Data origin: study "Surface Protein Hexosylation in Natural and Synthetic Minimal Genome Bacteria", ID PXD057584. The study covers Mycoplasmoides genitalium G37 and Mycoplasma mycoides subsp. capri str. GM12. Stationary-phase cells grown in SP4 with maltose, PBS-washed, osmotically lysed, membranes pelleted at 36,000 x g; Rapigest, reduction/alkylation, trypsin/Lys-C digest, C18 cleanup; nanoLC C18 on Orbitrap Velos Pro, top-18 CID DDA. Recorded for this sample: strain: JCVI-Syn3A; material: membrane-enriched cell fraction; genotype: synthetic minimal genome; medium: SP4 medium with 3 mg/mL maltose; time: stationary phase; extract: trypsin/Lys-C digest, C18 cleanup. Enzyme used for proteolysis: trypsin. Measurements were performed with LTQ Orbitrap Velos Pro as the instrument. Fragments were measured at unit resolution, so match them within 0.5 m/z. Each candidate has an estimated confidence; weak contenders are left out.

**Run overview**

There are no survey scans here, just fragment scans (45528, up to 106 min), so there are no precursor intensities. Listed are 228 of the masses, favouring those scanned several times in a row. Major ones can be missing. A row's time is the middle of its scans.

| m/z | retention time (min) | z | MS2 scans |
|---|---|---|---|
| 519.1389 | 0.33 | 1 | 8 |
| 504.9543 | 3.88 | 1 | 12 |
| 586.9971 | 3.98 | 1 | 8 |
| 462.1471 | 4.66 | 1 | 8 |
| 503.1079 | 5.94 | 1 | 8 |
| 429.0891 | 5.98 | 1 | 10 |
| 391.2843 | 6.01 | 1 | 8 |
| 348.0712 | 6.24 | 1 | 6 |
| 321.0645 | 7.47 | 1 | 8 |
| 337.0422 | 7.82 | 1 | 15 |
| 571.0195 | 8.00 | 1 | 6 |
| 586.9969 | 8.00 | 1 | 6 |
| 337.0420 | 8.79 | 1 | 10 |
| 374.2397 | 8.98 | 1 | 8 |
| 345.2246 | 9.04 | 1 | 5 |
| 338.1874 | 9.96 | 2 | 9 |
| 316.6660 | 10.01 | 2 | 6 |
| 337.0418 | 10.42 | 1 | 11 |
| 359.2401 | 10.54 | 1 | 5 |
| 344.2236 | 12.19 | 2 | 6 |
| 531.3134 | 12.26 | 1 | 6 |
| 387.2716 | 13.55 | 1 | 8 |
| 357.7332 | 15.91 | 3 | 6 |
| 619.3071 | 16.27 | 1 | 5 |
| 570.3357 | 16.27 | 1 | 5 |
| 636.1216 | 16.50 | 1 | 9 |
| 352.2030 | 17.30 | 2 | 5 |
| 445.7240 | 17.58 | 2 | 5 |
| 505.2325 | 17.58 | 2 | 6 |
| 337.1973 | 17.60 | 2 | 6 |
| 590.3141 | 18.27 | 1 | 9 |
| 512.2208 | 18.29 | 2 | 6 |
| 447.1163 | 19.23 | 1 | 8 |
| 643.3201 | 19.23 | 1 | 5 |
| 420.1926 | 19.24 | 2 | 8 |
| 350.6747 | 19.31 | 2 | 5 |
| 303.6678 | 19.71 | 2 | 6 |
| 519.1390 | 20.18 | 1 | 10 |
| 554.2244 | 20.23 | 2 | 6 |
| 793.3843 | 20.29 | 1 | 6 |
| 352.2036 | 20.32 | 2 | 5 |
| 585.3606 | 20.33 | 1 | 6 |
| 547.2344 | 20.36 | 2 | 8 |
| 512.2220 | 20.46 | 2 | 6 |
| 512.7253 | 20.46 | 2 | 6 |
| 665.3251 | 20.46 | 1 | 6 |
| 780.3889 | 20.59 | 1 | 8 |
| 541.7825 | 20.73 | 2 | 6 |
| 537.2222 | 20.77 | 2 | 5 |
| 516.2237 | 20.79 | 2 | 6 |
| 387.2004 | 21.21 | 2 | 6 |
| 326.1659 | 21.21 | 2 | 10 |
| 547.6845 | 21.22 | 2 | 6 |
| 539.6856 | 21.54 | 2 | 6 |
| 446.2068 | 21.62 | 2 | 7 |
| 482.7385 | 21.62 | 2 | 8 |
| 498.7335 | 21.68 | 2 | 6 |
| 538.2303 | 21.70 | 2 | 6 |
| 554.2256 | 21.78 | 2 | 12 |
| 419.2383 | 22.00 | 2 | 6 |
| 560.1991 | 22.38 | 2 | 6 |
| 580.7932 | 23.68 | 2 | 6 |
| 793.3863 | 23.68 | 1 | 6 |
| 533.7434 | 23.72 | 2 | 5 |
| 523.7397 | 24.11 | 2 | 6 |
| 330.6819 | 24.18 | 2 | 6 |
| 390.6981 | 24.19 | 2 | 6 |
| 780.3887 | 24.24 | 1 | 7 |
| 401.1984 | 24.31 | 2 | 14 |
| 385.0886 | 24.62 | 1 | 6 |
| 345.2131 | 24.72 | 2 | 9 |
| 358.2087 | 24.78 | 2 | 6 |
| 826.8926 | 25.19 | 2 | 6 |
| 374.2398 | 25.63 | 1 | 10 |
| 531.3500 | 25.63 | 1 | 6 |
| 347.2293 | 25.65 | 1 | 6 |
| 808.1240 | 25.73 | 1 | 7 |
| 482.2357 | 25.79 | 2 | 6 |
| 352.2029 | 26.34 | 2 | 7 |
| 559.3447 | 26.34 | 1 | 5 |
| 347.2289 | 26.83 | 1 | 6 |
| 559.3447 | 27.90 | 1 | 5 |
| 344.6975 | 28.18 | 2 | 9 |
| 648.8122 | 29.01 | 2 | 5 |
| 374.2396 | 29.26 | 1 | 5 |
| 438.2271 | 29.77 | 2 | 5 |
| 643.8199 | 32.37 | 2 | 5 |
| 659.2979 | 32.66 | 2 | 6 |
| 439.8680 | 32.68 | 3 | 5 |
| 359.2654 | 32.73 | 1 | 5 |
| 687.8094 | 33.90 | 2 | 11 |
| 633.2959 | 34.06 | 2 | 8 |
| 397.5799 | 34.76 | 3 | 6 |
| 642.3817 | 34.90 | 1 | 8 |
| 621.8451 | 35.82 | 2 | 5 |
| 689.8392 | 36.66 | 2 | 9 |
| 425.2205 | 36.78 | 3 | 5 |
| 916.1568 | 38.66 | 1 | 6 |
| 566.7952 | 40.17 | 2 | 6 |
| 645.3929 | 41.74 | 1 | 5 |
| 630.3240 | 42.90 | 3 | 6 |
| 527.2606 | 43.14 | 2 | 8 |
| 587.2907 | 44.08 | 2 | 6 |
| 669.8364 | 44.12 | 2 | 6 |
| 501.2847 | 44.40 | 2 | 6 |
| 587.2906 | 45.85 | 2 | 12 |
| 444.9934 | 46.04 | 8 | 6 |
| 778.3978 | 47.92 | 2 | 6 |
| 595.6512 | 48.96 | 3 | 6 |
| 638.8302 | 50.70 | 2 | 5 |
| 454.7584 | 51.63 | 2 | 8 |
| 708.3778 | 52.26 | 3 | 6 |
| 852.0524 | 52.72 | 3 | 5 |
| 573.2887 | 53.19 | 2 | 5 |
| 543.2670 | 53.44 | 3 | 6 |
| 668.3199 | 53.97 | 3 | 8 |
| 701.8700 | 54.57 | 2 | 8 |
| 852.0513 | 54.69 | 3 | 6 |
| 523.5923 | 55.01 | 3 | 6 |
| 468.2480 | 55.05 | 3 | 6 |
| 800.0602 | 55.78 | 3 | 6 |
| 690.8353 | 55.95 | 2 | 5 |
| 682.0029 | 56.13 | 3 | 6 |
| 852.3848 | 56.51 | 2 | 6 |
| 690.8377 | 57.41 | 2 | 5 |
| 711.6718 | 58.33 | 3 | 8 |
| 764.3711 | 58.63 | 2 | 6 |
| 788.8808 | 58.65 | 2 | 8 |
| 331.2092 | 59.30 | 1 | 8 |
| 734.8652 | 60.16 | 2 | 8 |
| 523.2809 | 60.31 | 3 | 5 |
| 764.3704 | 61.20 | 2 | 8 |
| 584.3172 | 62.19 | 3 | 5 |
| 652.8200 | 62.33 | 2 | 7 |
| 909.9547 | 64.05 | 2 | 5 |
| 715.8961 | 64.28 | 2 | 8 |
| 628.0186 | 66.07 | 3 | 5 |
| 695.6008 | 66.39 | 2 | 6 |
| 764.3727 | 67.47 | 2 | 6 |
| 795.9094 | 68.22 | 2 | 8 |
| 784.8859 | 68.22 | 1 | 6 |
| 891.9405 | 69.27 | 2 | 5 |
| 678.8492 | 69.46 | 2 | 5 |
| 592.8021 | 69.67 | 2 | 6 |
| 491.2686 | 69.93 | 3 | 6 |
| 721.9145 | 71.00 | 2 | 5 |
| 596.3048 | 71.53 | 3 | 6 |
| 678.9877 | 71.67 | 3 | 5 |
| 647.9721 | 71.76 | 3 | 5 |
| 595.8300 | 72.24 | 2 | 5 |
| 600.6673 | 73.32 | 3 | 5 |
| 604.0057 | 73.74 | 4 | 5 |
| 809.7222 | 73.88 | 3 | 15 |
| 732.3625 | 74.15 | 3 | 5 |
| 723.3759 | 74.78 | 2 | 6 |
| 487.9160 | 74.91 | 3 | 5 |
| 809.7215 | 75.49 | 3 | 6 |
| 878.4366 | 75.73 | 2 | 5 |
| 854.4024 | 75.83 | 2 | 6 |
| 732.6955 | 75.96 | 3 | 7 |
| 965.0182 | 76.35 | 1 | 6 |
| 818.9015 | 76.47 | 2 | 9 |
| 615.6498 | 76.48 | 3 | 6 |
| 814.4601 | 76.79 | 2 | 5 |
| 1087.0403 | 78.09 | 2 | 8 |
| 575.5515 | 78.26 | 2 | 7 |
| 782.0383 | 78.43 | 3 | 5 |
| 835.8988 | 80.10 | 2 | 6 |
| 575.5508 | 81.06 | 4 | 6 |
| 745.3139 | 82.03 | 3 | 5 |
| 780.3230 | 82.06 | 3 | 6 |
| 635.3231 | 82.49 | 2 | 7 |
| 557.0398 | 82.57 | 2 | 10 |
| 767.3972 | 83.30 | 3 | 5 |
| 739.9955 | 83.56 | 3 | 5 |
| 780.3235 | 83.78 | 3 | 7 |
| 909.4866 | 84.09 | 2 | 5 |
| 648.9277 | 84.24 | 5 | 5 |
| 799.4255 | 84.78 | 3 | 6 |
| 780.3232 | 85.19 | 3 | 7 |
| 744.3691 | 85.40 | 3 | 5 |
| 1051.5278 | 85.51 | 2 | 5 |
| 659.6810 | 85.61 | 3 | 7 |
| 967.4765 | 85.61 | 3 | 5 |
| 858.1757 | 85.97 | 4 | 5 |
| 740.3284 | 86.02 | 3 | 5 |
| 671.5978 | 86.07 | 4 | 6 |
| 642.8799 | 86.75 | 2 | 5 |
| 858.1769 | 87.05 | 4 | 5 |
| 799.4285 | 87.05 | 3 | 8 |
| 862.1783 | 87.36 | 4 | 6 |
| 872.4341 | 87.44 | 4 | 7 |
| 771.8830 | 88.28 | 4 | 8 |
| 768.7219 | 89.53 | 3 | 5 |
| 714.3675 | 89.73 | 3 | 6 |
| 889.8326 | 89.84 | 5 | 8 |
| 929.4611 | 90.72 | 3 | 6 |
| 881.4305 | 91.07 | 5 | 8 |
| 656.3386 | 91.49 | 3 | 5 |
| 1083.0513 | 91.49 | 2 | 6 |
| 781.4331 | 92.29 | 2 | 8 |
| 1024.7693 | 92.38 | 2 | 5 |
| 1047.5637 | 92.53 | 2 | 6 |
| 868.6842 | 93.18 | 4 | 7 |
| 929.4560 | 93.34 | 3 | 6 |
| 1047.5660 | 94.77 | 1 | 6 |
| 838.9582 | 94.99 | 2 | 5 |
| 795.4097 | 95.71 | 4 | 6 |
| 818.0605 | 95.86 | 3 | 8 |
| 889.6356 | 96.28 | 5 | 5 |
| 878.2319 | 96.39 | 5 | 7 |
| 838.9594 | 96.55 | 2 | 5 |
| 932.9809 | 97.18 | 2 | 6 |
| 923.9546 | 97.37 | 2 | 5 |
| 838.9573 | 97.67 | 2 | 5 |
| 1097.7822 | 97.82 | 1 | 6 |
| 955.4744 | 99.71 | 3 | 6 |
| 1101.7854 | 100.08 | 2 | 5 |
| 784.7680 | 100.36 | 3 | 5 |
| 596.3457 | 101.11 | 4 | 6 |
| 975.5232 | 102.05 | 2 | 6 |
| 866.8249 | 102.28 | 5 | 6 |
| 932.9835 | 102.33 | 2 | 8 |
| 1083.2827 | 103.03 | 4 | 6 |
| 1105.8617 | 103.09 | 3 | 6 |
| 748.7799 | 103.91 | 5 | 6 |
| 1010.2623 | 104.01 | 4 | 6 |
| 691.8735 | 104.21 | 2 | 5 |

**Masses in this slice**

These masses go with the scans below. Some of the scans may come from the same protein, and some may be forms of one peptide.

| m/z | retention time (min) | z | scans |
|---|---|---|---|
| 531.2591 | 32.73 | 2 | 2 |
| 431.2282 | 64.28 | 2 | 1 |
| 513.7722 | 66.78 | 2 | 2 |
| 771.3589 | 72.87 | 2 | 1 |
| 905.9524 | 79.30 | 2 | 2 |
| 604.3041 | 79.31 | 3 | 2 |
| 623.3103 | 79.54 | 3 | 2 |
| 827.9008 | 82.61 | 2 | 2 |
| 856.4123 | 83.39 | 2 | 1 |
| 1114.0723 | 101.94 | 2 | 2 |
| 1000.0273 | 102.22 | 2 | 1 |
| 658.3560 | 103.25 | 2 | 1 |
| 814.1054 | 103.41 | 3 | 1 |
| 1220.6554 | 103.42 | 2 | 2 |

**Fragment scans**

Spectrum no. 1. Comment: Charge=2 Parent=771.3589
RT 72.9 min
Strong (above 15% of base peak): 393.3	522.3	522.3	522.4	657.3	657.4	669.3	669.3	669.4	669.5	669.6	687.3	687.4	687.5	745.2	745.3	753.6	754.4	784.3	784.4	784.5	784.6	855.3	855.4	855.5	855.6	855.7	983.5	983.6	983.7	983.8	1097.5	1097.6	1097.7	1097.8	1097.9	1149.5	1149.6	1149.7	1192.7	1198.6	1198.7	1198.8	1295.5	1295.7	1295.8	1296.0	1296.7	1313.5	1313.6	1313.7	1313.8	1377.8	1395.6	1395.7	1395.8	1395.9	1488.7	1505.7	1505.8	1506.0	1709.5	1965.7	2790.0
Peak annotations: y3 = 393.3, y4 = 522.3, y11(2+) = 657.3, y5 = 669.4, b6 = 687.3, y6 = 784.4, y7 = 855.5, y8 = 983.6, y9 = 1097.7, b10 = 1149.6, y10 = 1198.7, y11 = 1313.5, b12-18 = 1377.8, b12 = 1395.7
Peptide call: DLDTNQADFEFVK
Probability correct: 0.99

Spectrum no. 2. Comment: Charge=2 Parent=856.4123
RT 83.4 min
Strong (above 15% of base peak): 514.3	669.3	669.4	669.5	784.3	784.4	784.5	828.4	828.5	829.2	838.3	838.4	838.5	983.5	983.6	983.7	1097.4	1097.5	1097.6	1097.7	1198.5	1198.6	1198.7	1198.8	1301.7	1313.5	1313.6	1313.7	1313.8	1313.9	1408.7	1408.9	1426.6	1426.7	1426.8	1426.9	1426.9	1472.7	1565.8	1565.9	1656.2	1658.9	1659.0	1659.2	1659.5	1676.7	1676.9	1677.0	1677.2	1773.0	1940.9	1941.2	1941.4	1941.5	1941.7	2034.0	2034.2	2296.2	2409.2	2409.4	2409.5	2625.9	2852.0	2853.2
Peak annotations: b4 = 514.3, y5 = 669.4, y6 = 784.4, y7-17 = 838.3, y8 = 983.6, y9 = 1097.6, y10 = 1198.7, b11-18 = 1301.7, y11 = 1313.7, y12 = 1426.7, b13 = 1565.9
Peptide call: [+57.0215]-LDLDTNQADFEFVK
Probability correct: 0.25
Close rivals: LD[+57.0215]LDTNQADFEFVK [0.10]
Localization is not certain.

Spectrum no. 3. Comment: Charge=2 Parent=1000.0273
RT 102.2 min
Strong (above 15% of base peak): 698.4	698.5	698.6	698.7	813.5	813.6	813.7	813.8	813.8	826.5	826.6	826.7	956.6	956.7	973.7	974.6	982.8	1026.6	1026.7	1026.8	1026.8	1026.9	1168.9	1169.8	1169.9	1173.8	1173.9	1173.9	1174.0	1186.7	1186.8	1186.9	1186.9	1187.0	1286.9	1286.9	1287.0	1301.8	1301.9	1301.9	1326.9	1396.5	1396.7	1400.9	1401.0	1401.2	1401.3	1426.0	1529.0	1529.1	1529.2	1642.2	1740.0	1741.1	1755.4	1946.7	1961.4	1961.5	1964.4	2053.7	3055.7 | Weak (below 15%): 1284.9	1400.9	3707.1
Peak annotations: y6 = 698.5, y7 = 813.6, b8 = 826.6, b9-17 = 956.7, b9 = 973.7, y9 = 1026.7, b11-18 = 1168.9, b11-17 = 1169.8, y10 = 1173.9, b11 = 1186.9, b12-17 = 1284.9, y11 = 1286.9, b12 = 1301.9, y12 = 1401.0, y14 = 1529.1, y15 = 1642.2, b16 = 1740.0, b16 13C = 1741.1, y16 = 1755.4
Peptide call: DEIIGANIFNVDPNLNLK
Probability correct: 0.99

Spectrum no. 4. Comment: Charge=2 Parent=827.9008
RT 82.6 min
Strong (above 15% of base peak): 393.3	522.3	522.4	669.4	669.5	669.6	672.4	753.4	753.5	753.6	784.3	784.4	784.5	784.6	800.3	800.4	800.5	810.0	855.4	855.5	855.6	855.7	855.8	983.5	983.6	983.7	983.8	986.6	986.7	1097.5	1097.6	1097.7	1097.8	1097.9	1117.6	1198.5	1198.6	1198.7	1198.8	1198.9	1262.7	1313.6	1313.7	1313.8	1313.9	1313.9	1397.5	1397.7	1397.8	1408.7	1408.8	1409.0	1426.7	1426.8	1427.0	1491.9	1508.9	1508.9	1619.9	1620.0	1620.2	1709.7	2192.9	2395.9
Compared with scan 1, the neutral mass is about 113.08 Da heavier. Shared peaks include that scan's y4, y5, y6, y7, y8, y9, y10 and y11. Moved by the same mass: that scan's b6 to 800.4 (b7 here), b10 to 1262.7 (b11 here), b12 to 1508.9 (b13 here).
Peak annotations: y3 = 393.3, y4 = 522.3, y5 = 669.5, b6 = 672.4, y6 = 784.5, b7 = 800.4, y7 = 855.5, y8 = 983.6, b9 = 986.6, y9 = 1097.6, y10 = 1198.7, b11 = 1262.7, y11 = 1313.7, y12 = 1426.8, b13-17 = 1491.9, b13 = 1508.9
Peptide call: LDLDTNQADFEFVK
Probability correct: 0.99

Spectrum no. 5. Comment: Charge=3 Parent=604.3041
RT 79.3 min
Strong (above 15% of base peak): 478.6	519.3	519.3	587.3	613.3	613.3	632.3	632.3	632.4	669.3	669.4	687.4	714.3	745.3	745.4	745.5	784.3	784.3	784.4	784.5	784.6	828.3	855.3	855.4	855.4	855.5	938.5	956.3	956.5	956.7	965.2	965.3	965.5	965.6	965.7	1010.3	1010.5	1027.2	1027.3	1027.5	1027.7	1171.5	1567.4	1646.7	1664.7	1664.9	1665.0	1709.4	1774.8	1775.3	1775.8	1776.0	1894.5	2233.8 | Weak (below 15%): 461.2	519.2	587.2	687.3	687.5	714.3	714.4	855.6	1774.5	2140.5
Relative to scan 4, this peptide measures about 156.10 Da heavier. The peaks in common include that scan's y5, y6 and y7. Moved by the same mass: scan 4's b6 to 828.3 (b7 here), b7 to 956.5 (b8 here), b13 to 1664.7 (b14 here).
Peak annotations: b8(2+) = 478.6, b5 = 613.3, y5 = 669.3, b6 = 714.3, y6 = 784.3, b7 = 828.3, y7 = 855.4, b8-18 = 938.5, b8 = 956.5, b9 = 1027.5, b14-18 = 1646.7, b14 = 1664.7
Peptide call: RLDLDTNQADFEFVK
Probability correct: 0.99

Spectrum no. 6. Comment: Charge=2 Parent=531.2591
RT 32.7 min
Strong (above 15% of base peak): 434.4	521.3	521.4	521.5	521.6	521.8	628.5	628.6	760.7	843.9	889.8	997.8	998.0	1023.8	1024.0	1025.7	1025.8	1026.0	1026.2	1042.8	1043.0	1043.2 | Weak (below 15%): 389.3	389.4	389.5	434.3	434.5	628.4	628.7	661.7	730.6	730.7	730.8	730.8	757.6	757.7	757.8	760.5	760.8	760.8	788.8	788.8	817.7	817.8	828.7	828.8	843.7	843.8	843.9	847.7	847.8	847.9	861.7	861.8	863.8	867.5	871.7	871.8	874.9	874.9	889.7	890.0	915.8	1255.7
Peak annotations: y4 = 434.4, b6 = 628.6, y6 = 661.7, b7 = 757.7, b8 = 828.7, b9 = 915.8
Peptide call: [-17.0265]-QSTTNLEASK
Probability correct: 0.40

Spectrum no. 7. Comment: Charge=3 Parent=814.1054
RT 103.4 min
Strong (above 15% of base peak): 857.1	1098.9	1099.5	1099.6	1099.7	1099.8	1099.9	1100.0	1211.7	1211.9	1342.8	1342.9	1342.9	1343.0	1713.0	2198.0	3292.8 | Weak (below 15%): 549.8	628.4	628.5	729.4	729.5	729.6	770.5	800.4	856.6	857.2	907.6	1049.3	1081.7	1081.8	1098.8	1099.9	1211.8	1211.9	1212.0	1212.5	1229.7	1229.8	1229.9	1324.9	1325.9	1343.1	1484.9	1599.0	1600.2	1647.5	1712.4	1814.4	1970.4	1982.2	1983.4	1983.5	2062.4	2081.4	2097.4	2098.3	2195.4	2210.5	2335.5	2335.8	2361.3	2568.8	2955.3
Peak annotations: b6 = 628.5, b7 = 729.5, y15(2+) = 856.6, y10-17 = 1081.7, y10 = 1098.9, y11 = 1211.9, b11 = 1229.9, b12-18 = 1324.9, b12-18 13C = 1325.9, b12 = 1342.9, y13 = 1484.9, y14 = 1599.0, y14 13C = 1600.2, y15 = 1712.4
Peptide call: VVC[+57.0215]VVATLNSWLPNGQQIVQSK
Probability correct: 0.90

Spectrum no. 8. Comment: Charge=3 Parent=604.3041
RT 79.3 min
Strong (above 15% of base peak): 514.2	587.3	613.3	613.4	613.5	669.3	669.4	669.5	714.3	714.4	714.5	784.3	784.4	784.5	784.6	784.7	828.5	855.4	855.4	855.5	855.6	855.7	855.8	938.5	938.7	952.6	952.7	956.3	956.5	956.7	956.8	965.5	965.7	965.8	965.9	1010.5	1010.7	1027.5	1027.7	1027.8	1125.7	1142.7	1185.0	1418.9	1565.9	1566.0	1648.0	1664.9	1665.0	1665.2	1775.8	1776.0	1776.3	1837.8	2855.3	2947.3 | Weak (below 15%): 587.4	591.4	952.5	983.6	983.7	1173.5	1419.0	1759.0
Same precursor as scan 5 and at about the same time. Shared peaks include scan 5's b6, b7, b8, b9, b14, y5, y6 and y7.
Peak annotations: b9(2+) = 514.2, b5 = 613.4, y5 = 669.4, b6 = 714.5, y6 = 784.5, b7 = 828.5, y7 = 855.6, b8-18 = 938.5, b8 = 956.7, y8 = 983.6, b9 = 1027.7, b10-17 = 1125.7, b10 = 1142.7, b12 = 1418.9, b13 = 1566.0, b14 = 1665.0
Peptide call: RLDLDTNQADFEFVK
Probability correct: 0.99

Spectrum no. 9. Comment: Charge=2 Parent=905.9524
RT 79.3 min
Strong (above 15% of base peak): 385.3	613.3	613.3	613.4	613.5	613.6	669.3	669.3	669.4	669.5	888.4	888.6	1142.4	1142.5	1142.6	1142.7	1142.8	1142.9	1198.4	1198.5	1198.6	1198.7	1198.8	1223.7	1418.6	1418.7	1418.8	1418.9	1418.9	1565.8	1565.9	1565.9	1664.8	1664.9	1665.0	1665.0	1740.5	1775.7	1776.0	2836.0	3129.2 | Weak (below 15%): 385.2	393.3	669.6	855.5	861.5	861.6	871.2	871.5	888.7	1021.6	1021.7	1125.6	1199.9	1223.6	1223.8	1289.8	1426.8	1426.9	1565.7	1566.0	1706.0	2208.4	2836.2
The same neutral mass as scan 5, in a different charge state and at about the same time. Recurring here: scan 5's b5, b14, y5 and y7.
Peak annotations: b3 = 385.3, y3 = 393.3, b5 = 613.4, y5 = 669.4, y7 = 855.5, b10-17 = 1125.6, b10 = 1142.7, y10 = 1198.7, b11 = 1289.8, b12 = 1418.7, y12 = 1426.9, b13 = 1565.9, b14 = 1664.9
Peptide call: RLDLDTNQADFEFVK
Probability correct: 0.99

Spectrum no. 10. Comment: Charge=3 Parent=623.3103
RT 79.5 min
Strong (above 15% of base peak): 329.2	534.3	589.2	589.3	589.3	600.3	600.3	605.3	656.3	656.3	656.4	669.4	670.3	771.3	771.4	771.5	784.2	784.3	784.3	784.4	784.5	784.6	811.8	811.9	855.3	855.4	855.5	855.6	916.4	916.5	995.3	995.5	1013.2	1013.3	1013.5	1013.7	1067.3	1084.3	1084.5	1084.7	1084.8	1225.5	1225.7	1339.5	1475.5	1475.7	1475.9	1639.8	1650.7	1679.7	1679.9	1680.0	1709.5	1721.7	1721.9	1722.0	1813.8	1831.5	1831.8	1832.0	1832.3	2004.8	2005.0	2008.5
Compared with scan 5, this peptide measures about 57.02 Da heavier. Shared peaks include scan 5's y5, y6 and y7. Moved by the same mass: that scan's b5 to 670.3, b8 to 1013.5, b9 to 1084.5, b14 to 1721.9.
Peak annotations: b9-17(2+) or b9-18(2+) = 534.3, b10(2+) or y10(2+) = 600.3, y5 = 669.4, b5 = 670.3, b6 or y13(2+) = 771.3, y6 = 784.4, b13(2+) = 811.8, y7 = 855.4, b8-18 = 995.5, b8 = 1013.5, b9 = 1084.5, b12 = 1475.7, b14 = 1721.9
Peptide call: [+57.0215]-RLDLDTNQADFEFVK
Probability correct: 0.70

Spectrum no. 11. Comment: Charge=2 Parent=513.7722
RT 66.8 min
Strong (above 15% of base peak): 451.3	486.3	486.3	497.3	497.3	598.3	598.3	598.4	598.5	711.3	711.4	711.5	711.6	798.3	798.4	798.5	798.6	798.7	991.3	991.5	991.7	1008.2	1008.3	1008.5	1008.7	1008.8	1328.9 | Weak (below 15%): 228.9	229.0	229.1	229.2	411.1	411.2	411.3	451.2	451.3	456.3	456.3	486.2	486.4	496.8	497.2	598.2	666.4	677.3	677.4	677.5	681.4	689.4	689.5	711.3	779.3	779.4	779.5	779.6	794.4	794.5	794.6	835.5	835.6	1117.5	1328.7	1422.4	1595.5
Peak annotations: b2 = 229.0, b4-18 = 411.2, y3 = 451.3, y4 = 598.3, y5 = 711.4, y6 = 798.5, b7-17 = 835.5
Peptide call: NNSLFYIR
Probability correct: 0.90

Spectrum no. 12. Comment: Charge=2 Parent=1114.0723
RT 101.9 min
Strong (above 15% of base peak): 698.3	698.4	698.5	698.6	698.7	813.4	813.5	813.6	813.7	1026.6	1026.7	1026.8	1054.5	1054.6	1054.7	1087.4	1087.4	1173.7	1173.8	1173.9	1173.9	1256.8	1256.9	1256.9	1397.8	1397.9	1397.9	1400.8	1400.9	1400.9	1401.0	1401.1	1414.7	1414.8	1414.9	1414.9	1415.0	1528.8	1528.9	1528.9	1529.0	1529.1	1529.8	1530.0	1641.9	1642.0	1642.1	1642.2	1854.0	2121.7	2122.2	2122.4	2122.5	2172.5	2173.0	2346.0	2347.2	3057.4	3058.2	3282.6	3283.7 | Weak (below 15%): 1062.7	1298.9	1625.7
Compared with scan 3, this peptide measures about 228.09 Da heavier. Recurring here: scan 3's y6, y7, y9, y10, y12, y14 and y15. Moved by the same mass: scan 3's b8 to 1054.6 (b10 here), b11 to 1414.8 (b13 here).
Peak annotations: y6 = 698.5, y7 = 813.5, y9 = 1026.7, b10 = 1054.6, y10 = 1173.8, b12-17 = 1298.9, b13-17 = 1397.9, y12 = 1400.9, b13 = 1414.8, y14 = 1528.9, y15 = 1642.1, b17 = 1854.0
Peptide call: NNDEIIGANIFNVDPNLNLK
Probability correct: 0.90

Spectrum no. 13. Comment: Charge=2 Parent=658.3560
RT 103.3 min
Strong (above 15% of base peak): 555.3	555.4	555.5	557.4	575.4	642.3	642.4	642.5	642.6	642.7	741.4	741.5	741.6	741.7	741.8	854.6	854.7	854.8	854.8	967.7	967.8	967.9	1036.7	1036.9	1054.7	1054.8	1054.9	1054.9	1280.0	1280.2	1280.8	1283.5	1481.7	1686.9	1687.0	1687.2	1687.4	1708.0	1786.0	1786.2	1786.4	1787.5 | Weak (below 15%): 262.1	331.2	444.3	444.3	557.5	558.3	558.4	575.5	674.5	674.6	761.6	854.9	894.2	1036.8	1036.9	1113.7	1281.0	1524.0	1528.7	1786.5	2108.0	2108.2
Peak annotations: b2 = 262.1, b3-18 = 331.2, b4-18 = 444.3, y4 = 555.4, b5-18 = 557.4, b5 = 575.4, y5 = 642.5, b6 = 674.5, y6 = 741.6, b7 = 761.6, y7 = 854.7, y8 = 967.8, y9-18 = 1036.9, y9 = 1054.8
Peptide call: FNSLLVSFFNK
Probability correct: 0.90

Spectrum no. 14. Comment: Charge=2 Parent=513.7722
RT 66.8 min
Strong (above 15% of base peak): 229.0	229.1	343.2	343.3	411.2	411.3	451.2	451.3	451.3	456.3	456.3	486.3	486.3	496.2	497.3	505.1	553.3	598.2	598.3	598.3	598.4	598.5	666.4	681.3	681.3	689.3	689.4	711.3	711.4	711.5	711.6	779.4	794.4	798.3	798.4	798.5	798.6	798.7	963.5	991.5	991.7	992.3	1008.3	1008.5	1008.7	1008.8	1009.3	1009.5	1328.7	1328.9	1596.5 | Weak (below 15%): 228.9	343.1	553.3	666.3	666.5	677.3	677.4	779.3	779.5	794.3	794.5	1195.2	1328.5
Same precursor as scan 11 and at about the same time. Shared peaks include that scan's b2, y3, y4, y5 and y6.
Peak annotations: b2 = 229.0, b4-18 = 411.3, y3 = 451.3, p-18(2+) = 505.1, y4 = 598.3, y5 = 711.4, y6 = 798.5
Peptide call: NNSLFYIR
Probability correct: 0.90

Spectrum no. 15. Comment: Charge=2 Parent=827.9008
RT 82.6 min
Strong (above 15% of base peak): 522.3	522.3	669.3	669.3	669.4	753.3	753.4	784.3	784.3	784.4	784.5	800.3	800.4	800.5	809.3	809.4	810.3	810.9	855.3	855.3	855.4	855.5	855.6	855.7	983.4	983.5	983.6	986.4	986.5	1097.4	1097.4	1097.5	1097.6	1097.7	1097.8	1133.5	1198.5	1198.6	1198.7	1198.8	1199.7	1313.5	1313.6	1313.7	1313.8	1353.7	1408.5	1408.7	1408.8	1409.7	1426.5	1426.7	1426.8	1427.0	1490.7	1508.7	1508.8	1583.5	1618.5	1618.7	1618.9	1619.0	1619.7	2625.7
Same precursor as scan 4 and at about the same time. Recurring here: that scan's y5, y6, y7, y8, y9, y10, y11 and y12.
Peak annotations: y4 = 522.3, y5 = 669.3, y6 = 784.4, b7 = 800.4, y7 = 855.5, y8 = 983.5, b9 = 986.5, y9 = 1097.5, b10 = 1133.5, y10 = 1198.7, y11 = 1313.6, y12 = 1426.8, b13-18 = 1490.7, b13 = 1508.8
Peptide call: LDLDTNQADFEFVK
Probability correct: 0.99

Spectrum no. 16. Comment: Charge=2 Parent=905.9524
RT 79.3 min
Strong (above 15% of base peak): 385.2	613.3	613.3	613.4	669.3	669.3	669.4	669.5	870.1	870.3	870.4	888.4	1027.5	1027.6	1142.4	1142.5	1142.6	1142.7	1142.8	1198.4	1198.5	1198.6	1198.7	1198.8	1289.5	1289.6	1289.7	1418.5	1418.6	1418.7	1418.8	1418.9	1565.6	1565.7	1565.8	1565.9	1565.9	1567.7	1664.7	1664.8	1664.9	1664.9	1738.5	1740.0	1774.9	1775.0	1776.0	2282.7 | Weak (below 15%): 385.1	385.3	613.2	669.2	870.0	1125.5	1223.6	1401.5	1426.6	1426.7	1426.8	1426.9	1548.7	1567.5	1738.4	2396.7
The same precursor as scan 9 and at about the same time. The peaks in common include scan 9's b10, b11, b12, b13, b14, y5, y10 and y12.
Peak annotations: b3 = 385.2, b5 = 613.3, y5 = 669.3, b9 = 1027.5, b10-17 = 1125.5, b10 = 1142.6, y10 = 1198.6, b11 = 1289.7, b12 = 1418.7, y12 = 1426.8, b13-17 = 1548.7, b13 = 1565.9, b14 = 1664.8
Peptide call: RLDLDTNQADFEFVK
Probability correct: 0.99

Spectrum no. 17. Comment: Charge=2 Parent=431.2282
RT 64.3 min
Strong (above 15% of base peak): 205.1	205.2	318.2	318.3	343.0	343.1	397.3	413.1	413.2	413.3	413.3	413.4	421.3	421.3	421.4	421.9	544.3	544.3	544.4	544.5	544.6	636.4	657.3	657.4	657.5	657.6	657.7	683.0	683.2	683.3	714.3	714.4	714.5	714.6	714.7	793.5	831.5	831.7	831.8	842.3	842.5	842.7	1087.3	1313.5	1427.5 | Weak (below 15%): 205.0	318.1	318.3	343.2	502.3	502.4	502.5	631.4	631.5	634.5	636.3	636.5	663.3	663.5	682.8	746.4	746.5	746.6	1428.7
Peak annotations: b2 = 205.1, b3 = 318.2, y3 = 397.3, y4 = 544.3, y5 = 657.5, y6 = 714.5
Peptide call: FGIFYSK
Probability correct: 0.65

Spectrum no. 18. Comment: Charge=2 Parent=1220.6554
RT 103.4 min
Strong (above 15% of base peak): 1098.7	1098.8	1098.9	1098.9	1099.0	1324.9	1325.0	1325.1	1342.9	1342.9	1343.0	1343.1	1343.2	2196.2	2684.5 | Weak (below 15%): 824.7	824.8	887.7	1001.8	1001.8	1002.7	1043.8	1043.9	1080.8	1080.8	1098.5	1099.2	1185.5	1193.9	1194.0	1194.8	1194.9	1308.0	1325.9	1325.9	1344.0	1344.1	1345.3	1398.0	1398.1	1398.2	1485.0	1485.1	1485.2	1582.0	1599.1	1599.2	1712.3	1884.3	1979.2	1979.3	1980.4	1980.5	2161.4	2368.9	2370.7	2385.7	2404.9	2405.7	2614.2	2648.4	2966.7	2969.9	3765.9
Same neutral mass as scan 7, in a different charge state and at about the same time. Shared peaks include that scan's b12, y10, y13, y14 and y15.
Peak annotations: b8-18 = 824.7, y8 = 887.7, y9 = 1001.8, b10 = 1043.9, y10-18 = 1080.8, y10 = 1098.9, y11-18 = 1193.9, b12-18 = 1325.0, b12 = 1342.9, y12 = 1398.1, y13 = 1485.1, y14-17 = 1582.0, y14 = 1599.1, y15 = 1712.3, y17 = 1884.3
Peptide call: VVC[+57.0215]VVATLNSWLPNGQQIVQSK
Probability correct: 0.90

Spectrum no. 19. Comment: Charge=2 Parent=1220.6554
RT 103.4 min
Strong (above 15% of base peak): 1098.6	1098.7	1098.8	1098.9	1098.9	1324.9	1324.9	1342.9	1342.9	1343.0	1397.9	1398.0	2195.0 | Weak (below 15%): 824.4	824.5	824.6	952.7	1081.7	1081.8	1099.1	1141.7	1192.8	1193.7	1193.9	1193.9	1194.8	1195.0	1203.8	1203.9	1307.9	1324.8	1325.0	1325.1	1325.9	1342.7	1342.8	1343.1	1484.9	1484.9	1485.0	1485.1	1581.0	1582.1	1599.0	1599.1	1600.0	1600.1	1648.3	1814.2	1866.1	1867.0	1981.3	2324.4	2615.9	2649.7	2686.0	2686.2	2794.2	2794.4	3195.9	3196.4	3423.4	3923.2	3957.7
The same precursor as scan 18 and at about the same time. The peaks in common include scan 18's b12, y10, y12, y13 and y14.
Peak annotations: b8-18 = 824.5, y10-17 = 1081.7, y10 = 1098.8, y11-18 = 1193.9, b12-18 = 1324.9, b12 = 1342.9, y12 = 1397.9, y13 = 1484.9, y14-18 = 1581.0, y14 = 1599.1, y14 13C = 1600.0, y17-18 = 1866.1, y21-17 = 2324.4
Peptide call: VVC[+57.0215]VVATLNSWLPNGQQIVQSK
Probability correct: 0.60

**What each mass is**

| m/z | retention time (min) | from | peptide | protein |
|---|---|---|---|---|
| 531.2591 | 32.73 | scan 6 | [-17.0265]-QSTTNLEASK (only a guess) | GNAT family N-acetyltransferase (A0AAE2EHQ5), if the peptide is right |
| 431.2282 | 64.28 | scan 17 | FGIFYSK (uncertain) | tRNA binding domain protein (A0AAE2JTF2), if the peptide is right |
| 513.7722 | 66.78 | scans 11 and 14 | NNSLFYIR | GNAT family N-acetyltransferase (A0AAE2EHQ5) |
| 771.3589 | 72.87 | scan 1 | DLDTNQADFEFVK | GNAT family N-acetyltransferase (A0AAE2EHQ5) |
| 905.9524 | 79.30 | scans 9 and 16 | RLDLDTNQADFEFVK | GNAT family N-acetyltransferase (A0AAE2EHQ5) |
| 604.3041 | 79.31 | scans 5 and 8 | RLDLDTNQADFEFVK | GNAT family N-acetyltransferase (A0AAE2EHQ5) |
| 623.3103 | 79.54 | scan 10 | [+57.0215]-RLDLDTNQADFEFVK (uncertain) | GNAT family N-acetyltransferase (A0AAE2EHQ5), if the peptide is right |
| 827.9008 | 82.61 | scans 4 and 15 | LDLDTNQADFEFVK | GNAT family N-acetyltransferase (A0AAE2EHQ5) |
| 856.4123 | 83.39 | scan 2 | [+57.0215]-LDLDTNQADFEFVK (only a guess) | GNAT family N-acetyltransferase (A0AAE2EHQ5), if the peptide is right |
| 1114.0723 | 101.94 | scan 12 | NNDEIIGANIFNVDPNLNLK | tRNA binding domain protein (A0AAE2JTF2) |
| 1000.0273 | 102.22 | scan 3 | DEIIGANIFNVDPNLNLK | tRNA binding domain protein (A0AAE2JTF2) |
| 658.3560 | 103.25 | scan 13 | FNSLLVSFFNK | tRNA binding domain protein (A0AAE2JTF2) |
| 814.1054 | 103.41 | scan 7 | VVC[+57.0215]VVATLNSWLPNGQQIVQSK | tRNA binding domain protein (A0AAE2JTF2) |
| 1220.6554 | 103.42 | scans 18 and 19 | VVC[+57.0215]VVATLNSWLPNGQQIVQSK | tRNA binding domain protein (A0AAE2JTF2) |

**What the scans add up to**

- Scans 1, 4, 5, 8, 9, 11, 14, 15 and 16: 4 peptides of GNAT family N-acetyltransferase (TS59_0176, A0AAE2EHQ5, Mycoplasma mycoides). These scans cover residues 155-169 and 178-185 of its 304 residues. Scans 2, 6 and 10 may belong here too.
- Scans 3, 7, 12, 13 and 18: 4 peptides of tRNA binding domain protein (TS59_0753, A0AAE2JTF2, Mycoplasma mycoides). These scans cover residues 14-24, 40-59 and 130-151 of its 202 residues. Scans 17 and 19 may belong here too.